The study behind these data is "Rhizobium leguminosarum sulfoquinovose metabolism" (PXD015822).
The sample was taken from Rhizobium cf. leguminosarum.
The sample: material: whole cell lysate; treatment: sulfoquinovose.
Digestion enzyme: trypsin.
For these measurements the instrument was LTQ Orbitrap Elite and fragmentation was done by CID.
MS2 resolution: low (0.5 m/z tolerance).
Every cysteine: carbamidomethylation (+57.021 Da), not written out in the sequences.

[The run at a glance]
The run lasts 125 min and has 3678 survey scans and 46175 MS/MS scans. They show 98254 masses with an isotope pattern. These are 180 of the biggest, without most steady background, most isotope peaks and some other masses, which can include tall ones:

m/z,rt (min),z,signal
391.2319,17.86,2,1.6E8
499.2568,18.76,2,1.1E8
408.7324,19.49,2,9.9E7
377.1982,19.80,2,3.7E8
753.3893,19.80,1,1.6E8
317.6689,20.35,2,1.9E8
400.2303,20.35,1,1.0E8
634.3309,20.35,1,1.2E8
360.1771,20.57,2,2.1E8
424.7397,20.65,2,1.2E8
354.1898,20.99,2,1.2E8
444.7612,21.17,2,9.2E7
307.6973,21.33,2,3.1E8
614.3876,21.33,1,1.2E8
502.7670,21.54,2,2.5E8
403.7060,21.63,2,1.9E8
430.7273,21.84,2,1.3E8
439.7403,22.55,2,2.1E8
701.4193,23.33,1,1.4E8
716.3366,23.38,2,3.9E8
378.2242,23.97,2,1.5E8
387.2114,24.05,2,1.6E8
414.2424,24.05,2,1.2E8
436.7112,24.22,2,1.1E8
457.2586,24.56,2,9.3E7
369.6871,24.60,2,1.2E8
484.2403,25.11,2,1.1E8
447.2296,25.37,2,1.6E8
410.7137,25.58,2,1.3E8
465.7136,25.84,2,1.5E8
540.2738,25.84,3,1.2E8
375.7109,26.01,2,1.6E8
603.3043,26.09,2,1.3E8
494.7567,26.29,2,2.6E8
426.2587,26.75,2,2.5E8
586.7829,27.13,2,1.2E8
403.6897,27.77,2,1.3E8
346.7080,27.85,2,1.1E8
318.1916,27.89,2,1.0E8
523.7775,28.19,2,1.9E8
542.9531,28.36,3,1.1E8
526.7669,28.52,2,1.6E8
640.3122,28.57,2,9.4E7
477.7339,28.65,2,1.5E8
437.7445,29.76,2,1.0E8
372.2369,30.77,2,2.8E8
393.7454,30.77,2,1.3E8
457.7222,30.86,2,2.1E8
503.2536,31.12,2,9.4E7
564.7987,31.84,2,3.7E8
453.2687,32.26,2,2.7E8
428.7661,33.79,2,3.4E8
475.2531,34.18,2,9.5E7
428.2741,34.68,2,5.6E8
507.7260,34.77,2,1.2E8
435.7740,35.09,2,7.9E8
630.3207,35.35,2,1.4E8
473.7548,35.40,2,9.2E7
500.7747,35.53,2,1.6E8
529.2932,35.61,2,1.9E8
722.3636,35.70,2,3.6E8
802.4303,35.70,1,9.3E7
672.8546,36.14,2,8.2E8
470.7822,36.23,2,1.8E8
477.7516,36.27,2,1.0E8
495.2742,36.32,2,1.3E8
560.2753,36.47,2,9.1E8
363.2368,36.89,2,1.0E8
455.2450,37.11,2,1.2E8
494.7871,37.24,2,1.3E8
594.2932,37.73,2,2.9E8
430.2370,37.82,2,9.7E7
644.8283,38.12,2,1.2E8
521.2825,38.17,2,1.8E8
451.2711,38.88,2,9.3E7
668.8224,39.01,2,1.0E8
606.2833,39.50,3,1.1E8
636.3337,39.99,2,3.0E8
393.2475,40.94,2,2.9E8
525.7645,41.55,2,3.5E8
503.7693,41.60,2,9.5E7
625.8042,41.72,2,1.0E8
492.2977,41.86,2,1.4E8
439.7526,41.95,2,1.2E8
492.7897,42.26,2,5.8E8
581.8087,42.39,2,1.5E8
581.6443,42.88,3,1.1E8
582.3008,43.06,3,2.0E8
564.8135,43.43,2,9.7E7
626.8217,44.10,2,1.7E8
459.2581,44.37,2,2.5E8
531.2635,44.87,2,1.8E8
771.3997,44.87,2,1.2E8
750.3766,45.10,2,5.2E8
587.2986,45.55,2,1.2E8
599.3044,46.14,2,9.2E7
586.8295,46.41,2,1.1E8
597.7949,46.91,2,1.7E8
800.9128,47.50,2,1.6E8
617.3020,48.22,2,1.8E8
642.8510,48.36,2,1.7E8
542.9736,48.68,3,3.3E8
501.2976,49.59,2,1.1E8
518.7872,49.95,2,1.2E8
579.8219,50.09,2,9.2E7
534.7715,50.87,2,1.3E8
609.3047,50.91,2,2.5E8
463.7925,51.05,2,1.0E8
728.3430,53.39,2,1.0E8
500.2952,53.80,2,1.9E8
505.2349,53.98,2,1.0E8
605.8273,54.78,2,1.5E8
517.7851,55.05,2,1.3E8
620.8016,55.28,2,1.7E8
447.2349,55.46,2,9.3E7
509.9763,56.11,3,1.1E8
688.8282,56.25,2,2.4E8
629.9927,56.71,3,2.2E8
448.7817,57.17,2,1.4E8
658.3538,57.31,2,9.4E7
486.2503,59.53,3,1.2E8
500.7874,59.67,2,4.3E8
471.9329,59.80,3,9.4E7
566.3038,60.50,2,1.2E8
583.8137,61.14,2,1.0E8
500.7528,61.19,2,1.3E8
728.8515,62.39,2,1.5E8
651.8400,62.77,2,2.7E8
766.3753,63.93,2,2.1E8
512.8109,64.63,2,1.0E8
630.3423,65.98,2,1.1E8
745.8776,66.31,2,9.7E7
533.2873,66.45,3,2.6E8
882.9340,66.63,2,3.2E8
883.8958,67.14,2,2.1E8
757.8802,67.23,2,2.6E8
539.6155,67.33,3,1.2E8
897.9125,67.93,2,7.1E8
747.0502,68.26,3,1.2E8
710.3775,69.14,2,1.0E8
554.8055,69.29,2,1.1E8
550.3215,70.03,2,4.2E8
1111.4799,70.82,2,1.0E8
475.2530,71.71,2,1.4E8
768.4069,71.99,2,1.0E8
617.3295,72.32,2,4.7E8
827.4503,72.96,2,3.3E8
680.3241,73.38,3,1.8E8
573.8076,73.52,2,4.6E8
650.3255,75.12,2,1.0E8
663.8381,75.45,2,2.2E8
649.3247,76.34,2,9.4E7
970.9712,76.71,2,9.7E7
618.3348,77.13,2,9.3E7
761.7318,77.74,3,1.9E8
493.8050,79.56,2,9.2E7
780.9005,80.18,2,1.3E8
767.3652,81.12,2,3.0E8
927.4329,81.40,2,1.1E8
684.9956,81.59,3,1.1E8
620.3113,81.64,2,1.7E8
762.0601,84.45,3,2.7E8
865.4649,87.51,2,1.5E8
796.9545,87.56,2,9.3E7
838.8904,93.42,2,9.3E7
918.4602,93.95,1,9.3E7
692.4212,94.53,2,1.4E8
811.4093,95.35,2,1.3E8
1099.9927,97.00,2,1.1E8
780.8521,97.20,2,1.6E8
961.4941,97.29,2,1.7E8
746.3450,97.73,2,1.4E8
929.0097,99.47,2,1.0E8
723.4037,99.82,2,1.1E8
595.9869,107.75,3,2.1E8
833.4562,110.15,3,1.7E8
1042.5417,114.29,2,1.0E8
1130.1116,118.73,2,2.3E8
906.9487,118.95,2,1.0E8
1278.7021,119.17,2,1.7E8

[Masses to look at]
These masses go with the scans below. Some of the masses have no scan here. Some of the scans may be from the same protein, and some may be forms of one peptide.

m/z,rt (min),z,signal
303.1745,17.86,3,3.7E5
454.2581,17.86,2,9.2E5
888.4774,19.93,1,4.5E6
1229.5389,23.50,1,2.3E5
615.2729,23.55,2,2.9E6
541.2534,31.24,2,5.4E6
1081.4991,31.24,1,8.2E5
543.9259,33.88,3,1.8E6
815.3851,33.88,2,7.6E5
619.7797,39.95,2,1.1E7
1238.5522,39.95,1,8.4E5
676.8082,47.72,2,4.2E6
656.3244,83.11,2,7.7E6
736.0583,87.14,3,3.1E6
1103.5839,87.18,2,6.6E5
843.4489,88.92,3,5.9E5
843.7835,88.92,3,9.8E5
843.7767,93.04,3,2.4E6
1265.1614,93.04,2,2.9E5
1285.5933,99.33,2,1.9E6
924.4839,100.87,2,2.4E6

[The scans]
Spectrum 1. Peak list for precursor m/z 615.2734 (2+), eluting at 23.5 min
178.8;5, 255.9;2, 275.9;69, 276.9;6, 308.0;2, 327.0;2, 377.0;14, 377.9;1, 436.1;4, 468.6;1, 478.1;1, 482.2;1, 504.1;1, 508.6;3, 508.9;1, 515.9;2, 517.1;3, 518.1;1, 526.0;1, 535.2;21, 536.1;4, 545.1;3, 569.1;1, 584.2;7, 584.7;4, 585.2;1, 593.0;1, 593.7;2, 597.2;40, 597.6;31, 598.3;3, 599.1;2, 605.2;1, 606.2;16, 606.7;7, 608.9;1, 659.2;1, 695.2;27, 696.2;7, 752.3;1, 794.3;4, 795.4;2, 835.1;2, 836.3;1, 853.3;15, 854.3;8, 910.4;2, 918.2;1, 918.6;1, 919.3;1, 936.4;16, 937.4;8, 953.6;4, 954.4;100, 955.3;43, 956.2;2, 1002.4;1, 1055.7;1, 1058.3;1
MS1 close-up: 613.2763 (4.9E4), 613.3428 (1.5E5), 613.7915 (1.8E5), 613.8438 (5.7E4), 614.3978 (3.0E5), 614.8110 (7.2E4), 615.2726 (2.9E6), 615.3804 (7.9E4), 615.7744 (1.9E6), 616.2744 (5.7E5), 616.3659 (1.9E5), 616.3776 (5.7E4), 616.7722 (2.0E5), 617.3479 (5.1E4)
Fragment matches: {"178.8": "y1+", "275.9": "y2+", "377.0": "y3+", "794.3": "y7+", "308.0": "b3+", "436.1": "b4+", "853.3": "b8+", "954.4": "b9+", "936.4": "b9-H2O+", "535.2": "b5+ or y5+", "695.2": "y6+ or b6+", "606.2": "parent-H2O++", "377.9": "y3+ 13C", "795.4": "y7+ 13C", "854.3": "b8+ 13C", "955.3": "b9+ 13C"}
Candidate: AHVQVCGTTPC (very high)

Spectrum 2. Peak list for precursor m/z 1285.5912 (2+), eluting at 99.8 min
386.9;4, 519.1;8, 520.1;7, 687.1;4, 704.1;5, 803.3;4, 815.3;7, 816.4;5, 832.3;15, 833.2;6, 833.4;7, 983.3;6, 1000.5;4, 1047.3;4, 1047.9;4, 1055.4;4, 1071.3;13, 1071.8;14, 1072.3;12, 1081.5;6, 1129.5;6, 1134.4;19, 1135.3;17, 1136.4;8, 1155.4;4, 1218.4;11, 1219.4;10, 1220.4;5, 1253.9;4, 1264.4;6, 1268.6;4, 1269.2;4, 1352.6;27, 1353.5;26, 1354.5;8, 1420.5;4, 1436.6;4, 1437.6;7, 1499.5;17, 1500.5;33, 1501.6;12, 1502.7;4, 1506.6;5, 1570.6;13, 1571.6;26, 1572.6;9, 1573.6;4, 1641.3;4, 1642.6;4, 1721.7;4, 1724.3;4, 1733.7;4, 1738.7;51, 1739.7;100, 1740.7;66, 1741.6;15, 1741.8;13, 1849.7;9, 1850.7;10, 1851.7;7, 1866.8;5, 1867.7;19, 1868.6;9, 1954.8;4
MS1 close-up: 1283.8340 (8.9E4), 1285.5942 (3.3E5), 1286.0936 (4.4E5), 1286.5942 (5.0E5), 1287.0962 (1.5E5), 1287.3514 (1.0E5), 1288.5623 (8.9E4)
Fragment matches: {"519.1": "y4+", "803.3": "y7+", "1047.3": "y9+", "1134.4": "y10+", "1352.6": "y12+", "1499.5": "y13+", "1570.6": "y14+", "1738.7": "y16+", "1866.8": "y17+", "1071.8": "y19++", "832.3": "b7+", "1000.5": "b9+", "1071.3": "b10+", "1218.4": "b11+", "1436.6": "b13+", "1264.4": "y11-NH3+", "1721.7": "y16-NH3+", "1849.7": "y17-NH3+", "687.1": "b6-NH3+", "815.3": "b7-NH3+", "983.3": "b9-NH3+", "1506.6": "b14-NH3+", "1739.7": "a16+", "833.2": "b7+ 13C", "1219.4": "b11+ 13C", "1353.5": "y12+ 13C", "1850.7": "y17-NH3+ 13C"}
Candidate: LAEDQFQPAAFAFSDENAVWADK (high)

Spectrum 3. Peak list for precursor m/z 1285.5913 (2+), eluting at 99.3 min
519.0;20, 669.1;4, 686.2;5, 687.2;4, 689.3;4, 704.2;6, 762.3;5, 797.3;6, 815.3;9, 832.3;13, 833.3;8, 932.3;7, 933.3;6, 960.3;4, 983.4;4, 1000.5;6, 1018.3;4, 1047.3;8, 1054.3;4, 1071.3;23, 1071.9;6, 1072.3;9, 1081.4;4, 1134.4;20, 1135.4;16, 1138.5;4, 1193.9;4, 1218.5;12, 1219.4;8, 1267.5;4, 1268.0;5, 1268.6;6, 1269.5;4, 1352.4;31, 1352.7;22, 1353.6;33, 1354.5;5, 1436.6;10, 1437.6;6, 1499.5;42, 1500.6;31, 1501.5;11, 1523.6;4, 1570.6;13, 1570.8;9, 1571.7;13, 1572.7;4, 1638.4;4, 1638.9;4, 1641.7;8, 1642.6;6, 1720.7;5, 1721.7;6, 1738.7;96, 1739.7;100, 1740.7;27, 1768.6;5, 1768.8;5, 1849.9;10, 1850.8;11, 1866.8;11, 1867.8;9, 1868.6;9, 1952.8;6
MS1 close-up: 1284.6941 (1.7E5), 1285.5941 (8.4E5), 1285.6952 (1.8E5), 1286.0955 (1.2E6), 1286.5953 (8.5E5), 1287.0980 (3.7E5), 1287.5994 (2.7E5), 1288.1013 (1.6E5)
The same precursor as scan 2. The peaks in common include scan 2's y4+, y9+, y10+, y12+, y13+, y14+, y16+ and y17+.
Fragment matches: {"519.0": "y4+", "689.3": "y6+", "932.3": "y8+", "1047.3": "y9+", "1134.4": "y10+", "1352.4": "y12+", "1499.5": "y13+", "1570.6": "y14+", "1641.7": "y15+", "1738.7": "y16+", "1866.8": "y17+", "704.2": "b6+", "832.3": "b7+", "1000.5": "b9+", "1071.3": "b10+", "1218.5": "b11+", "1436.6": "b13+", "1523.6": "b14+", "1638.9": "b15+", "1952.8": "b18+", "1720.7": "y16-H2O+", "1721.7": "y16-NH3+", "686.2": "b6-H2O+", "815.3": "b7-NH3+", "983.4": "b9-NH3+", "1054.3": "b10-NH3+", "833.3": "b7+ 13C", "1135.4": "y10+ 13C", "1219.4": "b11+ 13C", "1437.6": "b13+ 13C", "1500.6": "y13+ 13C", "1642.6": "y15+ 13C", "1739.7": "y16+ 13C", "1867.8": "y17+ 13C"}
Candidate: LAEDQFQPAAFAFSDENAVWADK (very high)

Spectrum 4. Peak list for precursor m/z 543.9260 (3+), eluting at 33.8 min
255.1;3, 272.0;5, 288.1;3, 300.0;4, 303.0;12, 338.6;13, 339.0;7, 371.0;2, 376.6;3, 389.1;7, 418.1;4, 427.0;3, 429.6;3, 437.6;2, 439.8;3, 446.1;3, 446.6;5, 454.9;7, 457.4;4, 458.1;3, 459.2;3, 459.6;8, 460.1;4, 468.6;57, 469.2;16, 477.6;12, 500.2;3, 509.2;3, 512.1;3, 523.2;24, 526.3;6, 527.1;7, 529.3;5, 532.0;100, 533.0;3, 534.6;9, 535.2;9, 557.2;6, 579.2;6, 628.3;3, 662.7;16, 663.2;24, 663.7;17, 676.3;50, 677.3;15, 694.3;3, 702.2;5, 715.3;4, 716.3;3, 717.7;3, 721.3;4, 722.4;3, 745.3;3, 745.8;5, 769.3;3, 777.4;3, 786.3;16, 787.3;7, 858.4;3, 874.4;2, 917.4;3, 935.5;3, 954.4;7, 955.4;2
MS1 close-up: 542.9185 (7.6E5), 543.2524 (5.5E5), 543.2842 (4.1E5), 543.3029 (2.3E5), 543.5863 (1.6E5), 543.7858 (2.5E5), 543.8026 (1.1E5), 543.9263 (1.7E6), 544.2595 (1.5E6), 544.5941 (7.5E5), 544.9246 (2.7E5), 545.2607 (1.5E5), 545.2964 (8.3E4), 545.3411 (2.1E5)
Relative to scan 1, the neutral mass is about 400.22 Da heavier. Shared peaks include scan 1's b9+. Shifted by that mass: that scan's y1+ to 579.2 (y4+ here), y2+ to 676.3 (y5+ here), y3+ to 777.4 (y6+ here).
Fragment matches: {"288.1": "y2+", "579.2": "y4+", "676.3": "y5+", "338.6": "y5++", "777.4": "y6+", "439.8": "y7++", "935.5": "y8+", "468.6": "y8++", "535.2": "b5+", "954.4": "b9+", "477.6": "b9++", "662.7": "b12-H2O++", "469.2": "b9-NH3++ or b9-H2O++", "955.4": "b9+ 13C"}
Candidate: AHVQVCGTTPCMLR (very high)

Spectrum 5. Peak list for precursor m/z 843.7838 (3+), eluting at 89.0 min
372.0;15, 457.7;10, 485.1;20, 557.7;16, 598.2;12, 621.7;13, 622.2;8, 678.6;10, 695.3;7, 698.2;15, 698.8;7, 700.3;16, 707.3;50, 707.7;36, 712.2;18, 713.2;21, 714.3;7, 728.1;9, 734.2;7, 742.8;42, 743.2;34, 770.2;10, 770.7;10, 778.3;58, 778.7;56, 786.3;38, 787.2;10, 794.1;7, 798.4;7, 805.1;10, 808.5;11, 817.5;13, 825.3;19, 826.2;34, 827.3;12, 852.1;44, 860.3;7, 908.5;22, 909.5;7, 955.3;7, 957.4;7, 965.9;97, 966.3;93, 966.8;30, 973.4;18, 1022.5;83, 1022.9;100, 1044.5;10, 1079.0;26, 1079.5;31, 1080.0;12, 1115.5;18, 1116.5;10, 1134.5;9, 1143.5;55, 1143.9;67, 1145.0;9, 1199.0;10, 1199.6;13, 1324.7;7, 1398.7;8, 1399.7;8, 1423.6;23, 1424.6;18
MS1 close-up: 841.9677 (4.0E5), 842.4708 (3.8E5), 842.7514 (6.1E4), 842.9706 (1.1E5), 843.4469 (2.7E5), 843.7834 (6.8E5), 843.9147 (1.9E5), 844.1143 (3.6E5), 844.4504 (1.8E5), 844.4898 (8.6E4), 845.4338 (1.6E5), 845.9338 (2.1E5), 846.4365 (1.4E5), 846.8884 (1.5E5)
Fragment matches: {"786.3": "y7+", "457.7": "y8++", "557.7": "y10++", "621.7": "y12++", "678.6": "y13++", "707.3": "y14++", "742.8": "y15++", "778.3": "y16++", "852.1": "y17++", "908.5": "y18++", "965.9": "y19++", "1022.9": "y20++", "1079.5": "y21++", "1143.9": "y22++", "372.0": "b3+", "485.1": "b4+", "598.2": "b5+", "713.2": "b6+", "826.2": "b7+", "973.4": "b8+", "1044.5": "b9+", "1115.5": "b10+", "1134.5": "y22-H2O++", "1199.0": "y23-H2O++", "695.3": "b6-H2O+", "955.3": "b8-H2O+", "798.4": "a7+", "714.3": "b6+ 13C", "787.2": "y7+ 13C", "827.3": "b7+ 13C", "1116.5": "b10+ 13C"}
Candidate: LEEIIDIFAAGNGASIKPGTQIDR picked at isotope +1 (very high)

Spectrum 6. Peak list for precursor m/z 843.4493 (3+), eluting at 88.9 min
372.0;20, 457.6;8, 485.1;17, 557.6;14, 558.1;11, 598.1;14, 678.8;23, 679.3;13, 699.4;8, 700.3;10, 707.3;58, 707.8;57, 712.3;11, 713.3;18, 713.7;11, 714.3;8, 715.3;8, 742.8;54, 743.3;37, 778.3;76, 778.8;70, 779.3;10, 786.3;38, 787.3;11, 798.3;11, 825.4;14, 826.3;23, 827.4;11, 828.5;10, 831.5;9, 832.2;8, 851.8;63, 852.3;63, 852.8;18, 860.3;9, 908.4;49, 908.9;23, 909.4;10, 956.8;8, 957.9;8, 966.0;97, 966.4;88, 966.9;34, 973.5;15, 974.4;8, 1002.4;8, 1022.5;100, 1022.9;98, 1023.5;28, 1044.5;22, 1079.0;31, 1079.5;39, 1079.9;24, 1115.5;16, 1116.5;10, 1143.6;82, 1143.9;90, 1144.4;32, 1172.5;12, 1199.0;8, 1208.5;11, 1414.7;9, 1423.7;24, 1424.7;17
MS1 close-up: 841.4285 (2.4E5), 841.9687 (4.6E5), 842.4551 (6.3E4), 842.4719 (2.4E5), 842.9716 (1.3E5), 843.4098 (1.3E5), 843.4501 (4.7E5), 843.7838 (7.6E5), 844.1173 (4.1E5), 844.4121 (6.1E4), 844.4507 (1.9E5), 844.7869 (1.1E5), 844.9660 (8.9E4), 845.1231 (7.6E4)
Fragment matches: {"786.3": "y7+", "678.8": "y13++", "707.3": "y14++", "742.8": "y15++", "778.3": "y16++", "851.8": "y17++", "908.4": "y18++", "966.0": "y19++", "1022.5": "y20++", "1079.5": "y21++", "1143.9": "y22++", "1208.5": "y23++", "372.0": "b3+", "485.1": "b4+", "713.3": "b6+", "826.3": "b7+", "973.5": "b8+", "1044.5": "b9+", "1115.5": "b10+", "1172.5": "b11+", "1414.7": "b14+", "1199.0": "y23-H2O++", "787.3": "y7+ 13C", "827.4": "b7+ 13C", "974.4": "b8+ 13C", "1116.5": "b10+ 13C"}
Candidate: LEEIIDIFAAGNGASIKPGTQIDR (very high)

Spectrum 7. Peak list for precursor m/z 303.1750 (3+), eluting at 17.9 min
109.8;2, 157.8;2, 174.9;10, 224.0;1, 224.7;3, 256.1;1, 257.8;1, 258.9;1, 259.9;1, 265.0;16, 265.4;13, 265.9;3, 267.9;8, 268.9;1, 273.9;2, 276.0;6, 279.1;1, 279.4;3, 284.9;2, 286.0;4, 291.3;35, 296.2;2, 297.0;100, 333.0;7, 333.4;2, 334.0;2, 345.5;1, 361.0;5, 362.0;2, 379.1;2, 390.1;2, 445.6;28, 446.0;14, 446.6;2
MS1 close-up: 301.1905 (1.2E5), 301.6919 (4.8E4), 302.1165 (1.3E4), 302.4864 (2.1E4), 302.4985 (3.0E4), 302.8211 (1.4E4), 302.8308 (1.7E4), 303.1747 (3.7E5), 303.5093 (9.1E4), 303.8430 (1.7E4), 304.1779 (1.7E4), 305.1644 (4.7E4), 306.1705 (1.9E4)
Fragment matches: {"174.9": "y1+", "276.0": "y2+", "333.0": "y3+", "265.0": "y5++", "379.1": "b3+", "361.0": "b3-H2O+", "297.0": "parent-H2O+++"}
Candidate: QLHPVGTR (very high)

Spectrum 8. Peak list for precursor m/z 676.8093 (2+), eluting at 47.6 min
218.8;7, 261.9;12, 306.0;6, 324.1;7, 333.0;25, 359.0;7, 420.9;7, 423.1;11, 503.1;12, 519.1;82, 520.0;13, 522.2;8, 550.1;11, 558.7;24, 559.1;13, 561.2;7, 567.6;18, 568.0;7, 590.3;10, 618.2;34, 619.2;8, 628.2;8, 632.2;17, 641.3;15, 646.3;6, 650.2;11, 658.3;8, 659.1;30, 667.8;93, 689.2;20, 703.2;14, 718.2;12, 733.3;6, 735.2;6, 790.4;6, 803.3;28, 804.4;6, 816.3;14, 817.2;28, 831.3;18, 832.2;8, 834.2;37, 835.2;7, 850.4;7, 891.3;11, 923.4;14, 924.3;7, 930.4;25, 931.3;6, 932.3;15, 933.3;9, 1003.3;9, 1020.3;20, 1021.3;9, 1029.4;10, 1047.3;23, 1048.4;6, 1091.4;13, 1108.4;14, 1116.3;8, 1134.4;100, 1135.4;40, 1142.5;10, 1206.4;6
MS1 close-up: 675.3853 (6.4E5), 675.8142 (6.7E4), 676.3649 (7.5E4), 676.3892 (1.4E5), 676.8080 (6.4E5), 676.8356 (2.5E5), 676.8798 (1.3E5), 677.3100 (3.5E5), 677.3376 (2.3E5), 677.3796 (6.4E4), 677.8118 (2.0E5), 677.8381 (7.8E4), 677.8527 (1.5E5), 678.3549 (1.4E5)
Against scan 2, the neutral mass is about 1217.56 Da lighter. The peaks in common include scan 2's y4+, y7+, y9+ and y10+. Shifted by that mass: scan 2's b13+ to 218.8 (b2+ here).
Fragment matches: {"261.9": "y2+", "333.0": "y3+", "519.1": "y4+", "618.2": "y5+", "689.2": "y6+", "803.3": "y7+", "932.3": "y8+", "1047.3": "y9+", "1134.4": "y10+", "567.6": "y10++", "641.3": "y11++", "218.8": "b2+", "306.0": "b3+", "420.9": "b4+", "550.1": "b5+", "735.2": "b7+", "834.2": "b8+", "1020.3": "b9+", "1091.4": "b10+", "1206.4": "b11+", "1029.4": "y9-H2O+", "1116.3": "y10-H2O+", "632.2": "y11-H2O++", "718.2": "b7-NH3+", "816.3": "b8-H2O+", "817.2": "b8-NH3+", "1003.3": "b9-NH3+", "522.2": "a5+", "667.8": "parent-H2O++", "520.0": "y4+ 13C", "619.2": "y5+ 13C", "804.4": "y7+ 13C", "835.2": "b8+ 13C", "933.3": "y8+ 13C", "1021.3": "b9+ 13C", "1048.4": "y9+ 13C", "1135.4": "y10+ 13C"}
Candidate: AFSDENAVWADK (very high)

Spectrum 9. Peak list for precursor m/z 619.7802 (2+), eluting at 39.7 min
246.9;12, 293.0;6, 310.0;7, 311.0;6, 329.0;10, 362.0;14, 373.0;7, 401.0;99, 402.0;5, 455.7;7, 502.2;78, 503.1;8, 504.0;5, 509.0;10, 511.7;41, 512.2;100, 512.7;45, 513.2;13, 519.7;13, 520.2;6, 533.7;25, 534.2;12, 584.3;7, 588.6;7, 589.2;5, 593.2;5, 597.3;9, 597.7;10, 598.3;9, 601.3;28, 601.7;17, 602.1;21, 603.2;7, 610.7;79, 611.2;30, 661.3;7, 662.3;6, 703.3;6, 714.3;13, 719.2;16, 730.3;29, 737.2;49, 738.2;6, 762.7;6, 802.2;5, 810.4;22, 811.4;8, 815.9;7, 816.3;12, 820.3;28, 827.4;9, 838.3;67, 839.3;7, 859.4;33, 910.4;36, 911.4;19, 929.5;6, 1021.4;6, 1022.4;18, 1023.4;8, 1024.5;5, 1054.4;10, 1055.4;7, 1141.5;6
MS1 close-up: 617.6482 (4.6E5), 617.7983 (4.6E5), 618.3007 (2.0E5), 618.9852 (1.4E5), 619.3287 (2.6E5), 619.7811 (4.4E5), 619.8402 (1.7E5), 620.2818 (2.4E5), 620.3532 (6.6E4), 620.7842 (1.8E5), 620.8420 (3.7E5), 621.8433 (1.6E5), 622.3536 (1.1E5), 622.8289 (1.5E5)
Fragment matches: {"401.0": "y3+", "502.2": "y4+", "730.3": "y6+", "859.4": "y7+", "1022.4": "y8+", "512.2": "y8++", "509.0": "b4+", "737.2": "b6+", "838.3": "b7+", "597.3": "y5-H2O+", "598.3": "y5-NH3+", "362.0": "b3-H2O+", "719.2": "b6-H2O+", "820.3": "b7-H2O+", "610.7": "parent-H2O++", "402.0": "y3+ 13C", "503.1": "y4+ 13C", "738.2": "b6+ 13C", "839.3": "b7+ 13C", "1023.4": "y8+ 13C"}
Candidate: DTYEDLTPER (very high)

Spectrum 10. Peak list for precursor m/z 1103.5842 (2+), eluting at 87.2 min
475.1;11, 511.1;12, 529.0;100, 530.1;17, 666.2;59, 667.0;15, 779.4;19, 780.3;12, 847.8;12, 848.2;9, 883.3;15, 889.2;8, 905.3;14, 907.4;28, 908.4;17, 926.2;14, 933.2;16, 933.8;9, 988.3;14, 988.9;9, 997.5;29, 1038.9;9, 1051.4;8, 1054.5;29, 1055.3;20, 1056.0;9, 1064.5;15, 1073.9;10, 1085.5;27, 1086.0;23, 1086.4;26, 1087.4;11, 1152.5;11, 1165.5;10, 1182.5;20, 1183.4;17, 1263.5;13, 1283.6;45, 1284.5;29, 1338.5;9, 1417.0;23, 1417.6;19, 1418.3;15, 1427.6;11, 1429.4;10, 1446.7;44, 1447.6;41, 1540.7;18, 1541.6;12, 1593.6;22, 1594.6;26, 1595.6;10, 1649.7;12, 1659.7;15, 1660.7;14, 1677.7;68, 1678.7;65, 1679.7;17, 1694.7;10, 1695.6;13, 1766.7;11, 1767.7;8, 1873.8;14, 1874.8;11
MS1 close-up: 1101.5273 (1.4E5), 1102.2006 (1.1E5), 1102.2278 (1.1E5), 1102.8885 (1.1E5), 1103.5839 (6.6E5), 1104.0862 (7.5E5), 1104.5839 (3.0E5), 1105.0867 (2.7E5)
Fragment matches: {"529.0": "y5+", "666.2": "y6+", "779.4": "y7+", "907.4": "y8+", "1054.5": "y9+", "1182.5": "y10+", "1283.6": "y11+", "1446.7": "y12+", "1593.6": "y13+", "1694.7": "y14+", "847.8": "y14++", "883.3": "y15++", "997.5": "y17++", "1152.5": "b10+", "1427.6": "b12+", "1540.7": "b13+", "1677.7": "b14+", "1873.8": "b16+", "1165.5": "y10-NH3+", "905.3": "b8-H2O+", "1659.7": "b14-H2O+", "1649.7": "a14+", "530.1": "y5+ 13C", "667.0": "y6+ 13C", "780.3": "y7+ 13C", "908.4": "y8+ 13C", "1055.3": "y9+ 13C", "1183.4": "y10+ 13C", "1284.5": "y11+ 13C", "1447.6": "y12+ 13C", "1541.6": "b13+ 13C", "1594.6": "y13+ 13C", "1678.7": "b14+ 13C", "1874.8": "b16+ 13C"}
Candidate: VLEVATFYTQFQLHPVGTR (very high)

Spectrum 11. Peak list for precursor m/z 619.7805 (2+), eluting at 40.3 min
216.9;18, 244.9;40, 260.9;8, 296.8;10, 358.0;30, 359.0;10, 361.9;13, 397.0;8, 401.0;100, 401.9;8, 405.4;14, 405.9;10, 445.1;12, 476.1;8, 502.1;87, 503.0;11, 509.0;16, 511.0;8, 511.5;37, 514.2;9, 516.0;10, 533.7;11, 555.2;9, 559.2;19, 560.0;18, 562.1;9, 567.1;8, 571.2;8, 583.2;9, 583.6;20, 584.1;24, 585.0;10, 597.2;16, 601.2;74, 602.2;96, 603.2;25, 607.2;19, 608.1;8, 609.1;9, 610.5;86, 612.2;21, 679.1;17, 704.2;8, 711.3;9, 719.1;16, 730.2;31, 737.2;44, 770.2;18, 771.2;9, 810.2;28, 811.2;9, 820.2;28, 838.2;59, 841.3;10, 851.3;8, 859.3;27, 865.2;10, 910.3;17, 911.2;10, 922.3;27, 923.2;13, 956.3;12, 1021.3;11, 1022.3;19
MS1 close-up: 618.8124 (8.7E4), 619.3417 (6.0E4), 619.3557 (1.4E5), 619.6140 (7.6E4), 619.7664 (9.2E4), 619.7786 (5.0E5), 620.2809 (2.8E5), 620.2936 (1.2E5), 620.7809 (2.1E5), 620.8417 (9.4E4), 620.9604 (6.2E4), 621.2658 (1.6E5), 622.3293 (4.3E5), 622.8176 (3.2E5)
The same precursor as scan 9. Shared peaks include that scan's b4+, b6+, b7+, y3+, y4+, y6+, y7+ and y8+.
Fragment matches: {"401.0": "y3+", "502.1": "y4+", "730.2": "y6+", "859.3": "y7+", "1022.3": "y8+", "511.5": "y8++", "562.1": "y9++", "216.9": "b2+", "509.0": "b4+", "737.2": "b6+", "838.2": "b7+", "597.2": "y5-H2O+", "841.3": "y7-H2O+", "361.9": "b3-H2O+", "719.1": "b6-H2O+", "820.2": "b7-H2O+", "610.5": "parent-H2O++", "401.9": "y3+ 13C", "503.0": "y4+ 13C"}
Candidate: DTYEDLTPER (very high)

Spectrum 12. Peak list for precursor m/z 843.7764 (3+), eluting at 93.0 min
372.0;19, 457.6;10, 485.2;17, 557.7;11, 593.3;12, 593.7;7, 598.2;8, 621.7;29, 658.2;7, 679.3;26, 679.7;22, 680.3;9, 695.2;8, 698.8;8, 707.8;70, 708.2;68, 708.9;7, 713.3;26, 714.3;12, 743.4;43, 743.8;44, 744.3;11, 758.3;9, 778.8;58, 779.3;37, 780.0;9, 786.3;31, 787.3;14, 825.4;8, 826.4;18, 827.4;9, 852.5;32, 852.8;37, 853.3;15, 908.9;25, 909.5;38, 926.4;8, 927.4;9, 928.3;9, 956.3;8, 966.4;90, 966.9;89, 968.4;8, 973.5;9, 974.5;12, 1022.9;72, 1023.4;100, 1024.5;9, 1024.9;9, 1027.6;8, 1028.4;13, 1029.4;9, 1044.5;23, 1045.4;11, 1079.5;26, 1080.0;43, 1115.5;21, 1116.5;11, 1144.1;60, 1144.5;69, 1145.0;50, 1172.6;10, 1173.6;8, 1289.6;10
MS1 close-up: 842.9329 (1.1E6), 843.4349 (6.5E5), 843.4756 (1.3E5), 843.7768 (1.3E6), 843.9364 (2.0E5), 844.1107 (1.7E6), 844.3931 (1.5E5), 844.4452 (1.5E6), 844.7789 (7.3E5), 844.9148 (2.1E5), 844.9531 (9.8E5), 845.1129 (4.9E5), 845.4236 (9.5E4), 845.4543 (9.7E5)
Compared with scan 6, the neutral mass is about 0.98 Da heavier. The peaks in common include scan 6's b8+, b9+, b10+, b11+, y7+, y18++, y19++ and y21++.
Fragment matches: {"786.3": "y7+", "1027.6": "y9+", "593.3": "y11++", "621.7": "y12++", "679.3": "y13++", "707.8": "y14++", "743.8": "y15++", "778.8": "y16++", "852.8": "y17++", "908.9": "y18++", "966.4": "y19++", "1023.4": "y20++", "1080.0": "y21++", "1144.5": "y22++", "372.0": "b3+", "485.2": "b4+", "598.2": "b5+", "713.3": "b6+", "826.4": "b7+", "973.5": "b8+", "1044.5": "b9+", "1115.5": "b10+", "1172.6": "b11+", "695.2": "b6-H2O+", "714.3": "b6+ 13C", "787.3": "y7+ 13C", "827.4": "b7+ 13C", "1045.4": "b9+ 13C", "1116.5": "b10+ 13C", "1173.6": "b11+ 13C"}
Candidate: LEEIIDIFAAGN[Deamidated]GASIKPGTQIDR (very high)

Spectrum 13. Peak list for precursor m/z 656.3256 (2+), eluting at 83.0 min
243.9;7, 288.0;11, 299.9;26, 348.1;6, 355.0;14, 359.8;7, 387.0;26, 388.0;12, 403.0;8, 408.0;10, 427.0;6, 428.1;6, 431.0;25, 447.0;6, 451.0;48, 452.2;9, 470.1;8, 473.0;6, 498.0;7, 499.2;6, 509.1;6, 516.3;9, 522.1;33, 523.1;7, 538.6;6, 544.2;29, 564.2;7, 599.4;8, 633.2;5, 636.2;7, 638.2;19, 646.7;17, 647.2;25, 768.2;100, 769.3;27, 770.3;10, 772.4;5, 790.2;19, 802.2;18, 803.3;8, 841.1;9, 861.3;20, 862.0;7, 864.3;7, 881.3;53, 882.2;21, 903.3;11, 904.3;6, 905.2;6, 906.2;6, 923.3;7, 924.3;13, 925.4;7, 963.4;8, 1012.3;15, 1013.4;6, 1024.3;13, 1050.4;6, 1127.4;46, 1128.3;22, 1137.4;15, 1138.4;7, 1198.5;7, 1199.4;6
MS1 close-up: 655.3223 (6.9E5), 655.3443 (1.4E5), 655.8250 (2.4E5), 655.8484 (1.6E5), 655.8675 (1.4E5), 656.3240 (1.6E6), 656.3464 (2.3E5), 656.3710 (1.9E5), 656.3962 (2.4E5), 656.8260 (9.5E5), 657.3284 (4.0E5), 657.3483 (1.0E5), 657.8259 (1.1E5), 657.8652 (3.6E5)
Fragment matches: {"288.0": "y2+", "451.0": "y3+", "522.1": "y4+", "768.2": "y6+", "881.3": "y7+", "1012.3": "y8+", "1127.4": "y9+", "564.2": "y9++", "1198.5": "y10+", "299.9": "b3+", "431.0": "b4+", "544.2": "b5+", "790.2": "b7+", "861.3": "b8+", "1024.3": "b9+", "1137.4": "b10+", "636.2": "y5-NH3+", "864.3": "y7-NH3+", "403.0": "a4+", "647.2": "parent-H2O++", "452.2": "y3+ 13C", "523.1": "y4+ 13C", "769.3": "y6+ 13C", "882.2": "y7+ 13C", "1013.4": "y8+ 13C", "1128.3": "y9+ 13C", "1138.4": "b10+ 13C", "1199.4": "y10+ 13C"}
Candidate: IADMLDMAYIR (very high)

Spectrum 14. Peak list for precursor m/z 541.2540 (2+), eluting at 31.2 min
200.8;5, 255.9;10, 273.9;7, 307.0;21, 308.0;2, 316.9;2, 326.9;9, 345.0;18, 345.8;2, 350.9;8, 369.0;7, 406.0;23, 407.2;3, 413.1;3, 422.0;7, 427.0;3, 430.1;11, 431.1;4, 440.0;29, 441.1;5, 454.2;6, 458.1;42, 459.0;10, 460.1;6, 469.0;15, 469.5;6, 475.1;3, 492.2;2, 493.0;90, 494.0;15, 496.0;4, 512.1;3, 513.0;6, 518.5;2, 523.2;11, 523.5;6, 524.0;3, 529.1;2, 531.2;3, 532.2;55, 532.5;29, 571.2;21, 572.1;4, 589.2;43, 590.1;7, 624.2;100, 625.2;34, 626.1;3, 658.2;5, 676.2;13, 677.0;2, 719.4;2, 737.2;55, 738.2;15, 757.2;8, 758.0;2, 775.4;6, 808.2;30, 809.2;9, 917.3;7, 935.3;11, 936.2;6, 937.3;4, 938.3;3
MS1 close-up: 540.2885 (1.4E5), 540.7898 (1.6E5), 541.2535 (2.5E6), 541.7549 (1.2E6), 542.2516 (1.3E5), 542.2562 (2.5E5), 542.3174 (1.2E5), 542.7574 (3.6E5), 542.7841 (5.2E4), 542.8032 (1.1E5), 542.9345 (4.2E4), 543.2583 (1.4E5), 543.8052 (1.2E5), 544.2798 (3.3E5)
Fragment matches: {"307.0": "y2+", "406.0": "y3+", "493.0": "y4+", "624.2": "y5+", "737.2": "y6+", "369.0": "y6++", "808.2": "y7+", "469.0": "y8++", "273.9": "b3+", "345.0": "b4+", "458.1": "b5+", "589.2": "b6+", "676.2": "b7+", "775.4": "b8+", "935.3": "b9+", "475.1": "y4-H2O+", "255.9": "b3-H2O+", "326.9": "b4-H2O+", "440.0": "b5-H2O+", "571.2": "b6-H2O+", "658.2": "b7-H2O+", "757.2": "b8-H2O+", "917.3": "b9-H2O+", "430.1": "a5+", "532.2": "parent-H2O++", "407.2": "y3+ 13C", "441.1": "b5-H2O+ 13C", "459.0": "b5+ 13C", "494.0": "y4+ 13C", "572.1": "b6-H2O+ 13C", "590.1": "b6+ 13C", "625.2": "y5+ 13C", "677.0": "b7+ 13C", "738.2": "y6+ 13C", "758.0": "b8-H2O+ 13C", "809.2": "y7+ 13C", "936.2": "b9+ 13C"}
Candidate: GSEALMSVCK (very high)

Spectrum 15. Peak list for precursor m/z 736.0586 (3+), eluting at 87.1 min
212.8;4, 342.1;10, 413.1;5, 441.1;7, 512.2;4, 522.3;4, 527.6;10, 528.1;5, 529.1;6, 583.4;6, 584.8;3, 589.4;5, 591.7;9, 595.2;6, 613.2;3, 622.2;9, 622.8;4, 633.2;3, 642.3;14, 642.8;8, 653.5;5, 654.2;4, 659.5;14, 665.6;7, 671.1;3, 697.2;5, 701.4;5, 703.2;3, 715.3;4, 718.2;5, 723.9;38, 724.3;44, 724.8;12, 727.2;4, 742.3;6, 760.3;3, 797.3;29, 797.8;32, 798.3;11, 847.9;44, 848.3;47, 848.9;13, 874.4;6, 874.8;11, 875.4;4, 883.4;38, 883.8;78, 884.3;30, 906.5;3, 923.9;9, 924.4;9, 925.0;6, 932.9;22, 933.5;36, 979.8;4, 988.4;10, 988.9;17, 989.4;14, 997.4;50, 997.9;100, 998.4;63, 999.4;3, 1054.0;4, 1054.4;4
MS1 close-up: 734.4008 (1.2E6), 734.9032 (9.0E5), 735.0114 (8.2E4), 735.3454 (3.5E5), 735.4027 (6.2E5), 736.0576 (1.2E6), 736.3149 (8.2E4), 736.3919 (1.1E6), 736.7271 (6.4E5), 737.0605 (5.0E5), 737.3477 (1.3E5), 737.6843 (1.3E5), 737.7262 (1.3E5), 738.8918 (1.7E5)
Fragment matches: {"527.6": "y9++", "591.7": "y10++", "642.3": "y11++", "724.3": "y12++", "797.8": "y13++", "848.3": "y14++", "883.8": "y15++", "933.5": "y16++", "997.9": "y17++", "1054.0": "y18++", "342.1": "b3+", "441.1": "b4+", "742.3": "b7-H2O+"}
Candidate: VLEVATFYTQFQLHPVGTR (very high)

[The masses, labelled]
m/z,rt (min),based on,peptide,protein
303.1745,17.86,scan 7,QLHPVGTR,NADH-quinone oxidoreductase subunit E (A0A7Y2R2H1)
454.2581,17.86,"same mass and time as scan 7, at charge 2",QLHPVGTR,NADH-quinone oxidoreductase subunit E (A0A7Y2R2H1)
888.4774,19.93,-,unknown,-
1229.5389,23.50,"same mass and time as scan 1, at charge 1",AHVQVCGTTPC,NADH-quinone oxidoreductase subunit E (A0A7Y2R2H1)
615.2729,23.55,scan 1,AHVQVCGTTPC,NADH-quinone oxidoreductase subunit E (A0A7Y2R2H1)
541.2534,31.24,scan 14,GSEALMSVCK,NADH-quinone oxidoreductase subunit E (A0A7Y2R2H1)
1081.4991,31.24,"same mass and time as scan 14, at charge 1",GSEALMSVCK,NADH-quinone oxidoreductase subunit E (A0A7Y2R2H1)
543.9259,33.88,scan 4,AHVQVCGTTPCMLR,NADH-quinone oxidoreductase subunit E (A0A7Y2R2H1)
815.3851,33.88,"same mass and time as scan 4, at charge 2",AHVQVCGTTPCMLR,NADH-quinone oxidoreductase subunit E (A0A7Y2R2H1)
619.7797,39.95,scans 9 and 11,DTYEDLTPER,NADH-quinone oxidoreductase subunit E (A0A7Y2R2H1)
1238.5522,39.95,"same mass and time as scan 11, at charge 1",DTYEDLTPER,NADH-quinone oxidoreductase subunit E (A0A7Y2R2H1)
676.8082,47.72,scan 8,AFSDENAVWADK,NADH-quinone oxidoreductase subunit E (A0A7Y2R2H1)
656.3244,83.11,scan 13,IADMLDMAYIR,NADH-quinone oxidoreductase subunit E (A0A7Y2R2H1)
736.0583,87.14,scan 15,VLEVATFYTQFQLHPVGTR,NADH-quinone oxidoreductase subunit E (A0A7Y2R2H1)
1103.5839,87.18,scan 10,VLEVATFYTQFQLHPVGTR,NADH-quinone oxidoreductase subunit E (A0A7Y2R2H1)
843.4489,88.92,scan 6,LEEIIDIFAAGNGASIKPGTQIDR,NADH-quinone oxidoreductase subunit E (A0A7Y2R2H1)
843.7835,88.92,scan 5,LEEIIDIFAAGNGASIKPGTQIDR picked at isotope +1,NADH-quinone oxidoreductase subunit E (A0A7Y2R2H1)
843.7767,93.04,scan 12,LEEIIDIFAAGN[Deamidated]GASIKPGTQIDR,NADH-quinone oxidoreductase subunit E (A0A7Y2R2H1)
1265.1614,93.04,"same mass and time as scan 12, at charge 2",LEEIIDIFAAGN[Deamidated]GASIKPGTQIDR,NADH-quinone oxidoreductase subunit E (A0A7Y2R2H1)
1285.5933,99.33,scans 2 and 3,LAEDQFQPAAFAFSDENAVWADK,NADH-quinone oxidoreductase subunit E (A0A7Y2R2H1)
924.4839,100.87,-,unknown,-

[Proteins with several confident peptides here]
- Scans 1, 2, 3, 4, 5, 6, 7, 8, 9, 10, 11, 12, 13, 14 and 15: 10 peptides of NADH-quinone oxidoreductase subunit E (HLI17_07265, A0A7Y2R2H1, Rhizobium laguerreae). These scans cover residues 6-28, 64-117 and 155-188 of its 388 residues.